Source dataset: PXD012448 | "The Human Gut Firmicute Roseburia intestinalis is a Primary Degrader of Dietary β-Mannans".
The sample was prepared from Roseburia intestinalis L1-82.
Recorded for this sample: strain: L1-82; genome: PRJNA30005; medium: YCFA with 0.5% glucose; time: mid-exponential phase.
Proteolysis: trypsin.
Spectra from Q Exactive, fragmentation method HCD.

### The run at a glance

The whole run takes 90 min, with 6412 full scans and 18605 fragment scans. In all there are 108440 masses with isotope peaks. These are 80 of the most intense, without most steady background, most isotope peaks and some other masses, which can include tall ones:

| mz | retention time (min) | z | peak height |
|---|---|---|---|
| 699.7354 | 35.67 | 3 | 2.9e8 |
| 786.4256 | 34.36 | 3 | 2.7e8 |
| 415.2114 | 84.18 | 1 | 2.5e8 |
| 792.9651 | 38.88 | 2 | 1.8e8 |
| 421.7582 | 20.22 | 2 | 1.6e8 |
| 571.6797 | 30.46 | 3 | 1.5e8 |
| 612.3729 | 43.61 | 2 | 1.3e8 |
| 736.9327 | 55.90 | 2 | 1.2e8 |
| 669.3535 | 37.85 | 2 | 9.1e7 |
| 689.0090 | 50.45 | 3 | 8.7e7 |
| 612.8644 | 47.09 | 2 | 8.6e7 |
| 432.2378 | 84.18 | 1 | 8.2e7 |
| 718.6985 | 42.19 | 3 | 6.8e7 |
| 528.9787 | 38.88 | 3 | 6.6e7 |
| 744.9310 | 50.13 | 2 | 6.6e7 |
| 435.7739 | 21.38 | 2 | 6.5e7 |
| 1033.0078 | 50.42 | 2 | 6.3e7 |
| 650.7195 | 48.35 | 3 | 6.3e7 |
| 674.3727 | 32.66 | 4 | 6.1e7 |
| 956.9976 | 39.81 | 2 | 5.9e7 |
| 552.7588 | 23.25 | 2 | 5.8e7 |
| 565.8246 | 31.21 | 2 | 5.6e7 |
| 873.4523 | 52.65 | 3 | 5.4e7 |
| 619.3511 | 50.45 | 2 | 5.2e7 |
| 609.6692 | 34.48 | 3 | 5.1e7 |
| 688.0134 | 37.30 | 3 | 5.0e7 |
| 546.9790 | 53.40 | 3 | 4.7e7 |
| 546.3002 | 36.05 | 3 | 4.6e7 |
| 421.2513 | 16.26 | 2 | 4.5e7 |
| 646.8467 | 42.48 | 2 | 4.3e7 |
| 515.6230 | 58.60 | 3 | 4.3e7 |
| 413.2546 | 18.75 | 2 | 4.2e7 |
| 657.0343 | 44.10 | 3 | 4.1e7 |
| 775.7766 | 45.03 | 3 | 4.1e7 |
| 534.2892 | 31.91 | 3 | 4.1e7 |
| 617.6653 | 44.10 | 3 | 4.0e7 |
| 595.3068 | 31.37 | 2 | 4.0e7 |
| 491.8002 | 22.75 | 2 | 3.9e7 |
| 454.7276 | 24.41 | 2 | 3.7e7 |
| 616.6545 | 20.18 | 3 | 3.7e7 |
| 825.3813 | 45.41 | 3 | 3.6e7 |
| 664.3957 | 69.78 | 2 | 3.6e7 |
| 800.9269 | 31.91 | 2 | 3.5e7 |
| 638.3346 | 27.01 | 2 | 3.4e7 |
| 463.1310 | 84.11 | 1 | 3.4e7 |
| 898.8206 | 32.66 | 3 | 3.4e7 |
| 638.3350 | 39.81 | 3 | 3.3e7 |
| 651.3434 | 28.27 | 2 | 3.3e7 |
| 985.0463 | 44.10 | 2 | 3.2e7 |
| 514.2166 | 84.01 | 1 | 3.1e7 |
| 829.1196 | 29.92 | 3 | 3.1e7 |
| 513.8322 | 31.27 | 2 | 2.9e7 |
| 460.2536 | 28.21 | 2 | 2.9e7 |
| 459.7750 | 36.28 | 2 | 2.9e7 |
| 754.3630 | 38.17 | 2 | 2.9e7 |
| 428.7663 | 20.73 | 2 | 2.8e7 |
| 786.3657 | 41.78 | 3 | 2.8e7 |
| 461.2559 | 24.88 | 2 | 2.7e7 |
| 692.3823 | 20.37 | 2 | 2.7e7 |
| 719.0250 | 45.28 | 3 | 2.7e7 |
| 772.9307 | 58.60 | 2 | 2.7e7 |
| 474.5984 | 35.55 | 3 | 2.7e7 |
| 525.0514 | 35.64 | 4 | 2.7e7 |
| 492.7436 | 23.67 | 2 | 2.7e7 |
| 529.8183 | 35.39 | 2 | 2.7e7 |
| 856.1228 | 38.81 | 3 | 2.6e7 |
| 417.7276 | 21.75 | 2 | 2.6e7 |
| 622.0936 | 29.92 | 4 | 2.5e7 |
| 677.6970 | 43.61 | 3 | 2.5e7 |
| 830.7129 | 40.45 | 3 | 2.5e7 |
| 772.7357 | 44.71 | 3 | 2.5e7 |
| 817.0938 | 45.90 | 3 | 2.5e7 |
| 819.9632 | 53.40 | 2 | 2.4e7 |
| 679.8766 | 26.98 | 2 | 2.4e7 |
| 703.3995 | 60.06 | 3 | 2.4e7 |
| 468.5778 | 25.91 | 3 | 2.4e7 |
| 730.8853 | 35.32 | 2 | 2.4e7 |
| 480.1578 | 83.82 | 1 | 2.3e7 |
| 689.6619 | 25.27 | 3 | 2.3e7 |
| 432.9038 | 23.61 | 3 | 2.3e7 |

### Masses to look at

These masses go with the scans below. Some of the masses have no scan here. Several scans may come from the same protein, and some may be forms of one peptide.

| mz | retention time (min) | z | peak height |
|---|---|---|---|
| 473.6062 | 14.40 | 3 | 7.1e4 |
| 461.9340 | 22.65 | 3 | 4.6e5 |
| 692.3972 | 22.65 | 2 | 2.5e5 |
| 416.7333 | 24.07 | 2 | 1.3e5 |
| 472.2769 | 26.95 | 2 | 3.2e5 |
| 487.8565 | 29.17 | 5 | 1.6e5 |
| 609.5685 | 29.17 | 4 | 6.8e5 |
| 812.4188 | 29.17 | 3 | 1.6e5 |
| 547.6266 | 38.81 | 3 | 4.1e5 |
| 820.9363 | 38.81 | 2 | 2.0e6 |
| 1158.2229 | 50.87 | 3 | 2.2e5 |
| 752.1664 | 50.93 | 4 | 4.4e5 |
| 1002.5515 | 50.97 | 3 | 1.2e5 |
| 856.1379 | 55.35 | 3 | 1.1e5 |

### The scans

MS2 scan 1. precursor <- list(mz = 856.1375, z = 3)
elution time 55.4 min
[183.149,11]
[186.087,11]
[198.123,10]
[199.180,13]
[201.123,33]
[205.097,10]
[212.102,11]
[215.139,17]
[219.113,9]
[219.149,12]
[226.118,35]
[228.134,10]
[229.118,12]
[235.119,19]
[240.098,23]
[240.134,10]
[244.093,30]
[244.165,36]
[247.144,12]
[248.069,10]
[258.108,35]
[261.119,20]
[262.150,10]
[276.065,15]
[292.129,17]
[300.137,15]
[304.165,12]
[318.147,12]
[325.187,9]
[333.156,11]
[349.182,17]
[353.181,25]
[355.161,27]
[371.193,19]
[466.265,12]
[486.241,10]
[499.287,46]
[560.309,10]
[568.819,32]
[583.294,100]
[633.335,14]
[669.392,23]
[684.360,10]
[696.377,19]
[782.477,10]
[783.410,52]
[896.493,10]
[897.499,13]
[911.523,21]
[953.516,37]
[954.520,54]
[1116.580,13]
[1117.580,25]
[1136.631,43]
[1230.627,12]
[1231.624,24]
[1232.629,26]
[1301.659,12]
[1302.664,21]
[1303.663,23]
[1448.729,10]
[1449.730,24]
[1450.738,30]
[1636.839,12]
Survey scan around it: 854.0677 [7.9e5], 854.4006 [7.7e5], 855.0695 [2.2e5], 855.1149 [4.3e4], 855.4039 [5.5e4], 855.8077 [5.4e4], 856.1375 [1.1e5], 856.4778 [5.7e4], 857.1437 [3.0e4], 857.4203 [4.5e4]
Top hit: EQLIEALKNFSGVPQELGLPSAPK as its M+1 isotope, 80%; alternatively EQLIEALKN(deam)FSGVPQELGLPSAPK, 5%
A deamidated peptide is hard to tell from a heavier isotope of the unmodified one.
Matched peaks (top candidate): 240.098 -> b2-H2O, 244.165 -> y2, 258.108 -> b2, 292.129 -> FSG internal, 325.187 -> VPQ internal, 353.181 -> b3-H2O, 355.161 -> PQE internal, 371.193 -> b3, 466.265 -> b4-H2O, 499.287 -> y5, 560.309 -> y11-NH3++, 568.819 -> y11++, 669.392 -> y7, 684.360 -> b6, 782.477 -> y8, 911.523 -> y9, 1117.580 -> b21-NH3++, 1136.631 -> y11

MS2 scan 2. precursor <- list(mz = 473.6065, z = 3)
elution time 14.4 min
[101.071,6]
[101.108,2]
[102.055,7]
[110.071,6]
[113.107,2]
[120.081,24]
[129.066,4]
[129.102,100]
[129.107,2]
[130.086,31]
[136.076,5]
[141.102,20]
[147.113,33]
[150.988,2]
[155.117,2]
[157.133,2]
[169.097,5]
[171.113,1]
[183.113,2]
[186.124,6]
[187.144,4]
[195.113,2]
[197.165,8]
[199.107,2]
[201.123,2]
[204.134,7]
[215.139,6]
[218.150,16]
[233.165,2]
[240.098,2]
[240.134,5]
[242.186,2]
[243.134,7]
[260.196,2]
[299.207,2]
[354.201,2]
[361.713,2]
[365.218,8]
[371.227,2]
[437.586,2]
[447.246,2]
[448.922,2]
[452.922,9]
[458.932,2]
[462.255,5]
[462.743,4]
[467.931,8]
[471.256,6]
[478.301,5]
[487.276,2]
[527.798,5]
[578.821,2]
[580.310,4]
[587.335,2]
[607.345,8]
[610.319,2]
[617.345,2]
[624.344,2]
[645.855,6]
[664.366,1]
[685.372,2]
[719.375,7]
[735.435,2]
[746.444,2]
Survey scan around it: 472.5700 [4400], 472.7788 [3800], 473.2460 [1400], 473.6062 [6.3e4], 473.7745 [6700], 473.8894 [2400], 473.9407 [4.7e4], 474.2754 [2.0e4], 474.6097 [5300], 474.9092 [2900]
Top hit: unknown

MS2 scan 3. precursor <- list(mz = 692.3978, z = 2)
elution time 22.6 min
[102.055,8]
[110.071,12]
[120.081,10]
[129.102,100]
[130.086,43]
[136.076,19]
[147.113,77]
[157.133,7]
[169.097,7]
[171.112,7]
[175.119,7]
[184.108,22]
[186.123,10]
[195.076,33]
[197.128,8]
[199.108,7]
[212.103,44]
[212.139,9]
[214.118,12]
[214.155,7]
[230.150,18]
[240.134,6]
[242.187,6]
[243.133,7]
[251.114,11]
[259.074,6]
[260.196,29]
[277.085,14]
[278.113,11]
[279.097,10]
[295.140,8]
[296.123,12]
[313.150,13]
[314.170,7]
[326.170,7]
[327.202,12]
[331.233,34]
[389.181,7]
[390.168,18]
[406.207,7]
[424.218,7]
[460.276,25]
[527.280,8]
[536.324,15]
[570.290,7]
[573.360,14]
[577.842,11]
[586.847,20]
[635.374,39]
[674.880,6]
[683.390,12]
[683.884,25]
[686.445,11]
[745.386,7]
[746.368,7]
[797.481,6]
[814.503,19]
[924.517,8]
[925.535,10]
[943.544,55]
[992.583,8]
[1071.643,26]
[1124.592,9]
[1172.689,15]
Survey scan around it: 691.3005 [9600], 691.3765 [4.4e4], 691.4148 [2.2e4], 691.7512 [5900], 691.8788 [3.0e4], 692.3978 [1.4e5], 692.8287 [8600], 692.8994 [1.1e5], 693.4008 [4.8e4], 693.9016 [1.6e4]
Top hit: NPTKEQLIEALK, 99%
Matched peaks: 102.055 -> E immonium, 129.102 -> y1-H2O, 130.086 -> y1-NH3, 147.113 -> y1, 171.112 -> PT-CO internal, 184.108 -> a2, 195.076 -> b2-NH3, 199.108 -> PT internal, 212.103 -> b2, 212.139 -> TK-H2O internal, 230.150 -> TK internal, 242.187 -> y2-H2O, 243.133 -> IE internal, 260.196 -> y2, 295.140 -> b3-H2O, 296.123 -> b3-NH3, 313.150 -> b3, 314.170 -> IEA internal, 327.202 -> PTK internal, 331.233 -> y3, 424.218 -> b4-NH3, 460.276 -> y4, 527.280 -> b9++, 536.324 -> y9++, 570.290 -> b5, 573.360 -> y5, 577.842 -> y10-H2O++, 586.847 -> y10++, 635.374 -> y11++, 683.390 -> p-H2O++, 683.884 -> p-NH3++, 686.445 -> y6, 797.481 -> y7-NH3, 814.503 -> y7, 924.517 -> b8, 925.535 -> y8-H2O, 943.544 -> y8, 1071.643 -> y9, 1124.592 -> b10, 1172.689 -> y10

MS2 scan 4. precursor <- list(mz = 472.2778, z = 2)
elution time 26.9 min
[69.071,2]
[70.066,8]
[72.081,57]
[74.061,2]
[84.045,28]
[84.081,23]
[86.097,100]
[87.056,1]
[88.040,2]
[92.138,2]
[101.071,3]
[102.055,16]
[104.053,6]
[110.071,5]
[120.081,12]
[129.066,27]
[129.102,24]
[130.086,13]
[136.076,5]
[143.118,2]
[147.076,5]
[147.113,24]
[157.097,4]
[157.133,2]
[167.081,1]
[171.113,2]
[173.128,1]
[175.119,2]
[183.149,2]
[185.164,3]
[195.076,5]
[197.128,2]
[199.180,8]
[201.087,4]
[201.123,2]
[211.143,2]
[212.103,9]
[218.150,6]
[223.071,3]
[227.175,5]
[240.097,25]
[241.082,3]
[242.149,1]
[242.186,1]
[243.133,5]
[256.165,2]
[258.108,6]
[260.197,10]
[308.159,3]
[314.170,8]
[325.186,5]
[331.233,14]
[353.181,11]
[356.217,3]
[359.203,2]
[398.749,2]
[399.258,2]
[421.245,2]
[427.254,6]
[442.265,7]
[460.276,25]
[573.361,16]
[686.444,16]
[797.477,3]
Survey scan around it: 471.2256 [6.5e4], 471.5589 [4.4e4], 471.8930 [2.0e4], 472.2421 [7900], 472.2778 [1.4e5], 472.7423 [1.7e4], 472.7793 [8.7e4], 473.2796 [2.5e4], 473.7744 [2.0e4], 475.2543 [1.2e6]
Relative to scan 3, this peptide measures about 440.24 Da lighter. The peaks in common include that scan's y1, y2, y3, y4, y5 and y6.
Top hit: EQLIEALK, 99%
Matched peaks: 84.045 -> E-H2O immonium, 84.081 -> K-NH3 immonium, 86.097 -> L/I immonium, 101.071 -> Q immonium, 102.055 -> a1, 129.102 -> y1-H2O, 130.086 -> y1-NH3, 147.113 -> y1, 199.180 -> LI-CO internal, 201.087 -> EA internal, 227.175 -> LI internal, 240.097 -> b2-H2O, 241.082 -> b2-NH3, 242.149 -> QL internal, 242.186 -> y2-H2O, 243.133 -> IE internal, 258.108 -> b2, 260.197 -> y2, 314.170 -> IEA internal, 331.233 -> y3, 353.181 -> b3-H2O, 356.217 -> LIE internal, 398.749 -> y7-H2O++, 427.254 -> LIEA internal, 442.265 -> y4-H2O, 460.276 -> y4, 573.361 -> y5, 686.444 -> y6, 797.477 -> y7-NH3

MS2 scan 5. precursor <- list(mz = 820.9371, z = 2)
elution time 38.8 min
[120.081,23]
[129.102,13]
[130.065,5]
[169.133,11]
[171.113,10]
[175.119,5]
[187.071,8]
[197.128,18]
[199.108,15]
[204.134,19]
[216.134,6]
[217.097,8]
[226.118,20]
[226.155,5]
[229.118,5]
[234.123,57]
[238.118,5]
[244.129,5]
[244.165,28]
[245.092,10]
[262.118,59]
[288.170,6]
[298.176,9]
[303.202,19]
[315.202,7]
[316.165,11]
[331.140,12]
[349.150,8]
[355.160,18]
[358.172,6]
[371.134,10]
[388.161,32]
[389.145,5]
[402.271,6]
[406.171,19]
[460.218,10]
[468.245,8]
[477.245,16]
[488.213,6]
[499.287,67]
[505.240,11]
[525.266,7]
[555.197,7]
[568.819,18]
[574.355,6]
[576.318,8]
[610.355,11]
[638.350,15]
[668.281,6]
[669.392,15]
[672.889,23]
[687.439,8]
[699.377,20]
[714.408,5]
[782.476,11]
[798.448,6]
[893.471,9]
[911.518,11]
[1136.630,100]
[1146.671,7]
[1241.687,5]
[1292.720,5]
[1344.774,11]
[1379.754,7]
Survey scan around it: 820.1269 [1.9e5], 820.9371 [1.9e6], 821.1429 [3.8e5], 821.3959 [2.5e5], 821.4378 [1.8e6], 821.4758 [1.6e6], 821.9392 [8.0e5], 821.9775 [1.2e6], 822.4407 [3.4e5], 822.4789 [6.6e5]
Top hit: NFSGVPQELGLPSAPK, 99%
Matched peaks: 120.081 -> F immonium, 129.102 -> y1-H2O, 169.133 -> VP-CO internal, 171.113 -> LG internal, 197.128 -> VP internal, 226.118 -> PQ internal, 226.155 -> y2-H2O, 234.123 -> a2, 244.129 -> SGV internal, 244.165 -> y2, 245.092 -> b2-NH3, 262.118 -> b2, 298.176 -> y3-NH3, 315.202 -> y3, 331.140 -> b3-H2O, 349.150 -> b3, 355.160 -> PQE internal, 388.161 -> b4-H2O, 389.145 -> b4-NH3, 406.171 -> b4, 468.245 -> PQEL internal, 477.245 -> a5, 488.213 -> b5-NH3, 499.287 -> y5, 505.240 -> b5, 525.266 -> PQELG internal, 568.819 -> y11++, 638.350 -> y13-NH3++, 669.392 -> y7, 782.476 -> y8, 911.518 -> y9, 1136.630 -> y11, 1292.720 -> y13, 1379.754 -> y14

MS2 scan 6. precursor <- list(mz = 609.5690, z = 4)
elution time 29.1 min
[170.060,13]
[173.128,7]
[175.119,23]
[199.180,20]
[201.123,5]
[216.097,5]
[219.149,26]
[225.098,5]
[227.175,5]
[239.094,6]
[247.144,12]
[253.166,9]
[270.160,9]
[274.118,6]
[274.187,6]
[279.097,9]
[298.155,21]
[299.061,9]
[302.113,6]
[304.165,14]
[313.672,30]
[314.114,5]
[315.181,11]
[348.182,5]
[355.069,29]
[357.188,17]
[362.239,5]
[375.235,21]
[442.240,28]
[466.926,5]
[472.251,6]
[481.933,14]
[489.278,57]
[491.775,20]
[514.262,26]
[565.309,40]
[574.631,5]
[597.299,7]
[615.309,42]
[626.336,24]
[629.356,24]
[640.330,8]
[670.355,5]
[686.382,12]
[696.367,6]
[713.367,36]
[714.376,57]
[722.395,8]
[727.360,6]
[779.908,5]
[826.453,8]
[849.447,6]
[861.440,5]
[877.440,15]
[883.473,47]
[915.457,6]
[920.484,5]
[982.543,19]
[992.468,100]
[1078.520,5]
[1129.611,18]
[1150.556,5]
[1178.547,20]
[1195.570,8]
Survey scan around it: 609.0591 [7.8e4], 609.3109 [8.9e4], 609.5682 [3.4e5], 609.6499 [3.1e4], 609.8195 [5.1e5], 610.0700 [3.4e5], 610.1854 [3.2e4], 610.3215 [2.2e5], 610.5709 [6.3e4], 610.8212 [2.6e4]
Top hit: LREDTVYDWKFVGLSHNTVR, 99%
Matched peaks: 173.128 -> TV-CO internal, 175.119 -> y1, 201.123 -> TV internal, 216.097 -> NT internal, 219.149 -> FV-CO internal, 225.098 -> SH internal, 247.144 -> FV internal, 253.166 -> b2-NH3, 274.118 -> DW-CO internal, 274.187 -> y2, 279.097 -> YD internal, 302.113 -> DW internal, 304.165 -> FVG internal, 313.672 -> y5++, 315.181 -> WK internal, 348.182 -> y6-H2O++, 357.188 -> y6++, 375.235 -> y3, 442.240 -> y8++, 472.251 -> y4-NH3, 481.933 -> y12+++, 489.278 -> y4, 491.775 -> y9++, 514.262 -> b4, 565.309 -> y10++, 574.631 -> y14+++, 597.299 -> b5-H2O, 615.309 -> b5, 626.336 -> y5, 629.356 -> y11++, 686.382 -> a6, 696.367 -> b6-H2O, 713.367 -> y6, 714.376 -> b6, 722.395 -> y12++, 727.360 -> b11++, 779.908 -> y13++, 826.453 -> y7, 849.447 -> a7, 861.440 -> y14++, 877.440 -> b7, 883.473 -> y8, 982.543 -> y9, 992.468 -> b8, 1129.611 -> y10, 1150.556 -> a9, 1178.547 -> b9
Likely also present: IIGDHTDKYIQAYFQYDSKK (4+), giving 227.175 -> b2, 362.239 -> y3, 640.330 -> y5, 915.457 -> y7, 1078.520 -> y8

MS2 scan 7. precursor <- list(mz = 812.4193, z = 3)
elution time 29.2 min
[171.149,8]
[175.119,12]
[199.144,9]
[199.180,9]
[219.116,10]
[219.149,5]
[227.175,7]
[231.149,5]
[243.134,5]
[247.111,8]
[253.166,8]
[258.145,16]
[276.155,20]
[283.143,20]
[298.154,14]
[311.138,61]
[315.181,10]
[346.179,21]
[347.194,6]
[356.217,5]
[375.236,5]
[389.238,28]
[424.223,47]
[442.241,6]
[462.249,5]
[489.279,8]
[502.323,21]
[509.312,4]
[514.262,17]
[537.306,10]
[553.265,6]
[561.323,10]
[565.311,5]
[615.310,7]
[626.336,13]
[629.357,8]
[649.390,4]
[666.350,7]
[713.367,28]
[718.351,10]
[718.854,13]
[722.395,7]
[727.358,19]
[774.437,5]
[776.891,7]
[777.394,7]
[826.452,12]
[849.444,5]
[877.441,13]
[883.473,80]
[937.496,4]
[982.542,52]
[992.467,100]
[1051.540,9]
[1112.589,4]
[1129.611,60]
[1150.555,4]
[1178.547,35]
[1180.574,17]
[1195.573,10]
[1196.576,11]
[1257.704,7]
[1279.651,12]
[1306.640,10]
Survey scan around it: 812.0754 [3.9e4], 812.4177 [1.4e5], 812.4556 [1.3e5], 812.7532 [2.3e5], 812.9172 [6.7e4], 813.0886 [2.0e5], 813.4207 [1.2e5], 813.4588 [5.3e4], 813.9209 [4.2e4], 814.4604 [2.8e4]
The same neutral mass as scan 6, at another charge and at about the same time. Recurring here: scan 6's y7, y8, y8++, y9, y10, y10++, y11++ and y12++.
Top hit: LREDTVYDWKFVGLSHNTVR, 99%
Matched peaks: 175.119 -> y1, 253.166 -> b2-NH3, 258.145 -> GLS internal, 315.181 -> WK internal, 375.236 -> y3, 442.241 -> y8++, 462.249 -> WKF internal, 489.279 -> y4, 514.262 -> b4, 565.311 -> y10++, 615.310 -> b5, 626.336 -> y5, 629.357 -> y11++, 713.367 -> y6, 718.351 -> b11-H2O++, 718.854 -> b11-H2O++ 13C, 722.395 -> y12++, 727.358 -> b11++, 776.891 -> b12++, 777.394 -> b12++ 13C, 826.452 -> y7, 849.444 -> a7, 877.441 -> b7, 883.473 -> y8, 982.542 -> y9, 992.467 -> b8, 1112.589 -> y10-NH3, 1129.611 -> y10, 1150.555 -> a9, 1178.547 -> b9, 1257.704 -> y11, 1306.640 -> b10

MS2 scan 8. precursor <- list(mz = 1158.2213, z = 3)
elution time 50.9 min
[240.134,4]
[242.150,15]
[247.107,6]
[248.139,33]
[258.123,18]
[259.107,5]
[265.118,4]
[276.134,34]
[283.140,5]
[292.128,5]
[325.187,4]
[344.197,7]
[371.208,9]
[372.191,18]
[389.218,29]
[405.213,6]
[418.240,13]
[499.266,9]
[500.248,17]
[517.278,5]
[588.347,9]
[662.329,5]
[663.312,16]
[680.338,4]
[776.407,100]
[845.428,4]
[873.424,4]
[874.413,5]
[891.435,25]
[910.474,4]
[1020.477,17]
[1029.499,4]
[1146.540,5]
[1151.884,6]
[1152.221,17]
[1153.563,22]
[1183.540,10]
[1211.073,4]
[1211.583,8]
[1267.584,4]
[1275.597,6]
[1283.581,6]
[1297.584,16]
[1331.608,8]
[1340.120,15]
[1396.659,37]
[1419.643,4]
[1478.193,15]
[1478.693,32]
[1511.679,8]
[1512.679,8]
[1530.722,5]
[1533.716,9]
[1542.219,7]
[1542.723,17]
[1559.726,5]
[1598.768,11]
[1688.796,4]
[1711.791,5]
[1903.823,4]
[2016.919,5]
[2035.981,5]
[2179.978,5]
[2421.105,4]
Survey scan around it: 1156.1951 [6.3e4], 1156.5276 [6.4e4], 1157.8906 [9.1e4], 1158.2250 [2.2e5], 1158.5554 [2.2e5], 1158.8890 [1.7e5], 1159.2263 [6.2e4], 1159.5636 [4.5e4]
Top hit: QFIQYLEEDNRPQVSLDVNYEN(deam)GMGISVGR as its M+1 isotope, 90%
Matched peaks: 242.150 -> IQ internal, 248.139 -> a2, 258.123 -> b2-H2O, 259.107 -> b2-NH3, 276.134 -> b2, 292.128 -> QY internal, 325.187 -> PQV internal, 371.208 -> b3-H2O, 372.191 -> b3-NH3, 389.218 -> b3, 405.213 -> IQY internal, 418.240 -> y4, 499.266 -> b4-H2O, 500.248 -> b4-NH3, 517.278 -> b4, 588.347 -> y6, 662.329 -> b5-H2O, 663.312 -> b5-NH3, 680.338 -> b5, 776.407 -> y8, 873.424 -> y9-H2O, 874.413 -> y9-NH3, 891.435 -> y9, 1020.477 -> y10, 1029.499 -> b17-H2O++, 1151.884 -> p-H2O+++, 1152.221 -> p-NH3+++, 1153.563 -> y21++, 1183.540 -> y11, 1211.073 -> y22++, 1211.583 -> y22++ 13C, 1275.597 -> y23++, 1297.584 -> y12, 1331.608 -> y24-NH3++, 1340.120 -> y24++, 1396.659 -> y13, 1419.643 -> b11-NH3, 1478.193 -> y26++, 1478.693 -> y26++ 13C, 1511.679 -> y14, 1512.679 -> y14 13C, 1542.219 -> y27++, 1542.723 -> y27++ 13C, 1598.768 -> y28++, 1711.791 -> y16, 2035.981 -> y19

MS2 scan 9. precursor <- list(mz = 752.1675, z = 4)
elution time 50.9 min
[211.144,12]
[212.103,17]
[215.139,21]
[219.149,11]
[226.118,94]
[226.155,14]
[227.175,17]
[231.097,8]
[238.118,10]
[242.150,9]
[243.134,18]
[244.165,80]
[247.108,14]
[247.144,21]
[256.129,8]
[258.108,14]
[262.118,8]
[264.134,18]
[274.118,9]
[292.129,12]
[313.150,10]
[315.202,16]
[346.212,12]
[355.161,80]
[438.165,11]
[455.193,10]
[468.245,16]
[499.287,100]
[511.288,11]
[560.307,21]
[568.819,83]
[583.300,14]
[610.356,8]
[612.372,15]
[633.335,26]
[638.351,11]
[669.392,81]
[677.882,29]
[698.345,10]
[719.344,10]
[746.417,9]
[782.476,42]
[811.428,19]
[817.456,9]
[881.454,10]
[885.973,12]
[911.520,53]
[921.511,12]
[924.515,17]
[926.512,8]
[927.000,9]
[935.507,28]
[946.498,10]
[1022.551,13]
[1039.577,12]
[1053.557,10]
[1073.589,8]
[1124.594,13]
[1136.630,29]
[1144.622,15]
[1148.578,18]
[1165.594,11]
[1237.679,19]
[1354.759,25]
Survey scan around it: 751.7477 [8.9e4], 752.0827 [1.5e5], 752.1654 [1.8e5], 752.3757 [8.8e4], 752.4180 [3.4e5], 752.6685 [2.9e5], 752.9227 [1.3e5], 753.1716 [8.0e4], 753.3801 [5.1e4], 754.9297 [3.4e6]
Compared with scan 5, the neutral mass is about 1364.78 Da heavier. Shared peaks include scan 5's y2, y3, y5, y7, y8, y9, y11 and y11++.
Top hit: NPTKEQLIEALKNFSGVPQELGLPSAPK, 99%
Matched peaks: 211.144 -> LP internal, 212.103 -> b2, 215.139 -> IE-CO internal, 226.118 -> PQ internal, 226.155 -> y2-H2O, 227.175 -> LI internal, 238.118 -> PSA-H2O internal, 242.150 -> QL internal, 243.134 -> IE internal, 244.165 -> y2, 256.129 -> PSA internal, 258.108 -> EQ internal, 262.118 -> NF internal, 274.118 -> FSG-H2O internal, 292.129 -> FSG internal, 313.150 -> b3, 315.202 -> y3, 355.161 -> PQE internal, 468.245 -> PQEL internal, 499.287 -> y5, 511.288 -> y10-H2O++, 560.307 -> y11-NH3++, 568.819 -> y11++, 612.372 -> y6, 638.351 -> y13-NH3++, 669.392 -> y7, 698.345 -> b6, 782.476 -> y8, 811.428 -> b7, 885.973 -> b16++, 911.520 -> y9, 924.515 -> b8, 927.000 -> b17-NH3++, 935.507 -> b17++, 1022.551 -> y10-NH3, 1039.577 -> y10, 1053.557 -> b9, 1124.594 -> b10, 1136.630 -> y11, 1237.679 -> b11

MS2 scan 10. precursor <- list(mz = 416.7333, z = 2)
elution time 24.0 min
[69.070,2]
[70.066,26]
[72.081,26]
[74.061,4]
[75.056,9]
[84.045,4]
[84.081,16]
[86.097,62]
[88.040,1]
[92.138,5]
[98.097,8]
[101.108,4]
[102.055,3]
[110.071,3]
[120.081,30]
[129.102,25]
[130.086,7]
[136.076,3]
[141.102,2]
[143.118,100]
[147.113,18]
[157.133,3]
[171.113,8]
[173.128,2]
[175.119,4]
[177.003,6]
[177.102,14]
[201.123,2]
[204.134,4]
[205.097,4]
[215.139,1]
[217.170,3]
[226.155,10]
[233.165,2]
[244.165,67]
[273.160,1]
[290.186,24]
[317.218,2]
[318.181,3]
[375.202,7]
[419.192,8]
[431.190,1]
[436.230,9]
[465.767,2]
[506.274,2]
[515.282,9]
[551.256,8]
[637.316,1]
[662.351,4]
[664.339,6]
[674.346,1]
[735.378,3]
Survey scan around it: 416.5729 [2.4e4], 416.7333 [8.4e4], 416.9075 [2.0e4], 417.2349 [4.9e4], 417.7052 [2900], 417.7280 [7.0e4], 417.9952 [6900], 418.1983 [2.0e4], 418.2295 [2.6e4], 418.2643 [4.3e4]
Top hit: LTKDGNGK, 80%
Matched peaks: 74.061 -> T immonium, 84.081 -> K-NH3 immonium, 86.097 -> L/I immonium, 88.040 -> D immonium, 101.108 -> K immonium, 129.102 -> y1-H2O, 130.086 -> y1-NH3, 147.113 -> y1, 204.134 -> y2, 215.139 -> b2, 375.202 -> y4, 515.282 -> b5

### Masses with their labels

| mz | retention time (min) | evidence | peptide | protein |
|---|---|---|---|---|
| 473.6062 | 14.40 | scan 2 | unknown | - |
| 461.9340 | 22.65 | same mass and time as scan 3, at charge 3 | NPTKEQLIEALK | asd |
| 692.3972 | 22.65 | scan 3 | NPTKEQLIEALK | asd |
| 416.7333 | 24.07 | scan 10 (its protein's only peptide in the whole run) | LTKDGNGK (uncertain) | yesO, if the peptide is right (rests on one peptide) |
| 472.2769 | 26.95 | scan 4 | EQLIEALK | asd |
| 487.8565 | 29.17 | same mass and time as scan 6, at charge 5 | LREDTVYDWKFVGLSHNTVR | asd |
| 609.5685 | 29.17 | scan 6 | LREDTVYDWKFVGLSHNTVR | asd |
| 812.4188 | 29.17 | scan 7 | LREDTVYDWKFVGLSHNTVR | asd |
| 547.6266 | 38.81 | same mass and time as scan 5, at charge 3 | NFSGVPQELGLPSAPK | asd |
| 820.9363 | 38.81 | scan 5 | NFSGVPQELGLPSAPK | asd |
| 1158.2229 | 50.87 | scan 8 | QFIQYLEEDNRPQVSLDVNYEN(deam)GMGISVGR as its M+1 isotope | asd |
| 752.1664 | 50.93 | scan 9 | NPTKEQLIEALKNFSGVPQELGLPSAPK | asd |
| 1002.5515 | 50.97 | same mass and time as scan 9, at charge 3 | NPTKEQLIEALKNFSGVPQELGLPSAPK | asd |
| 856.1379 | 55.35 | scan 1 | EQLIEALKNFSGVPQELGLPSAPK as its M+1 isotope (uncertain) | asd |

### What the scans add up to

- Scans 1, 3, 4, 5, 6, 7, 8 and 9: 7 peptides of Aspartate-semialdehyde dehydrogenase (asd, C7GFF4). These scans cover residues 264-341 of its 363 residues.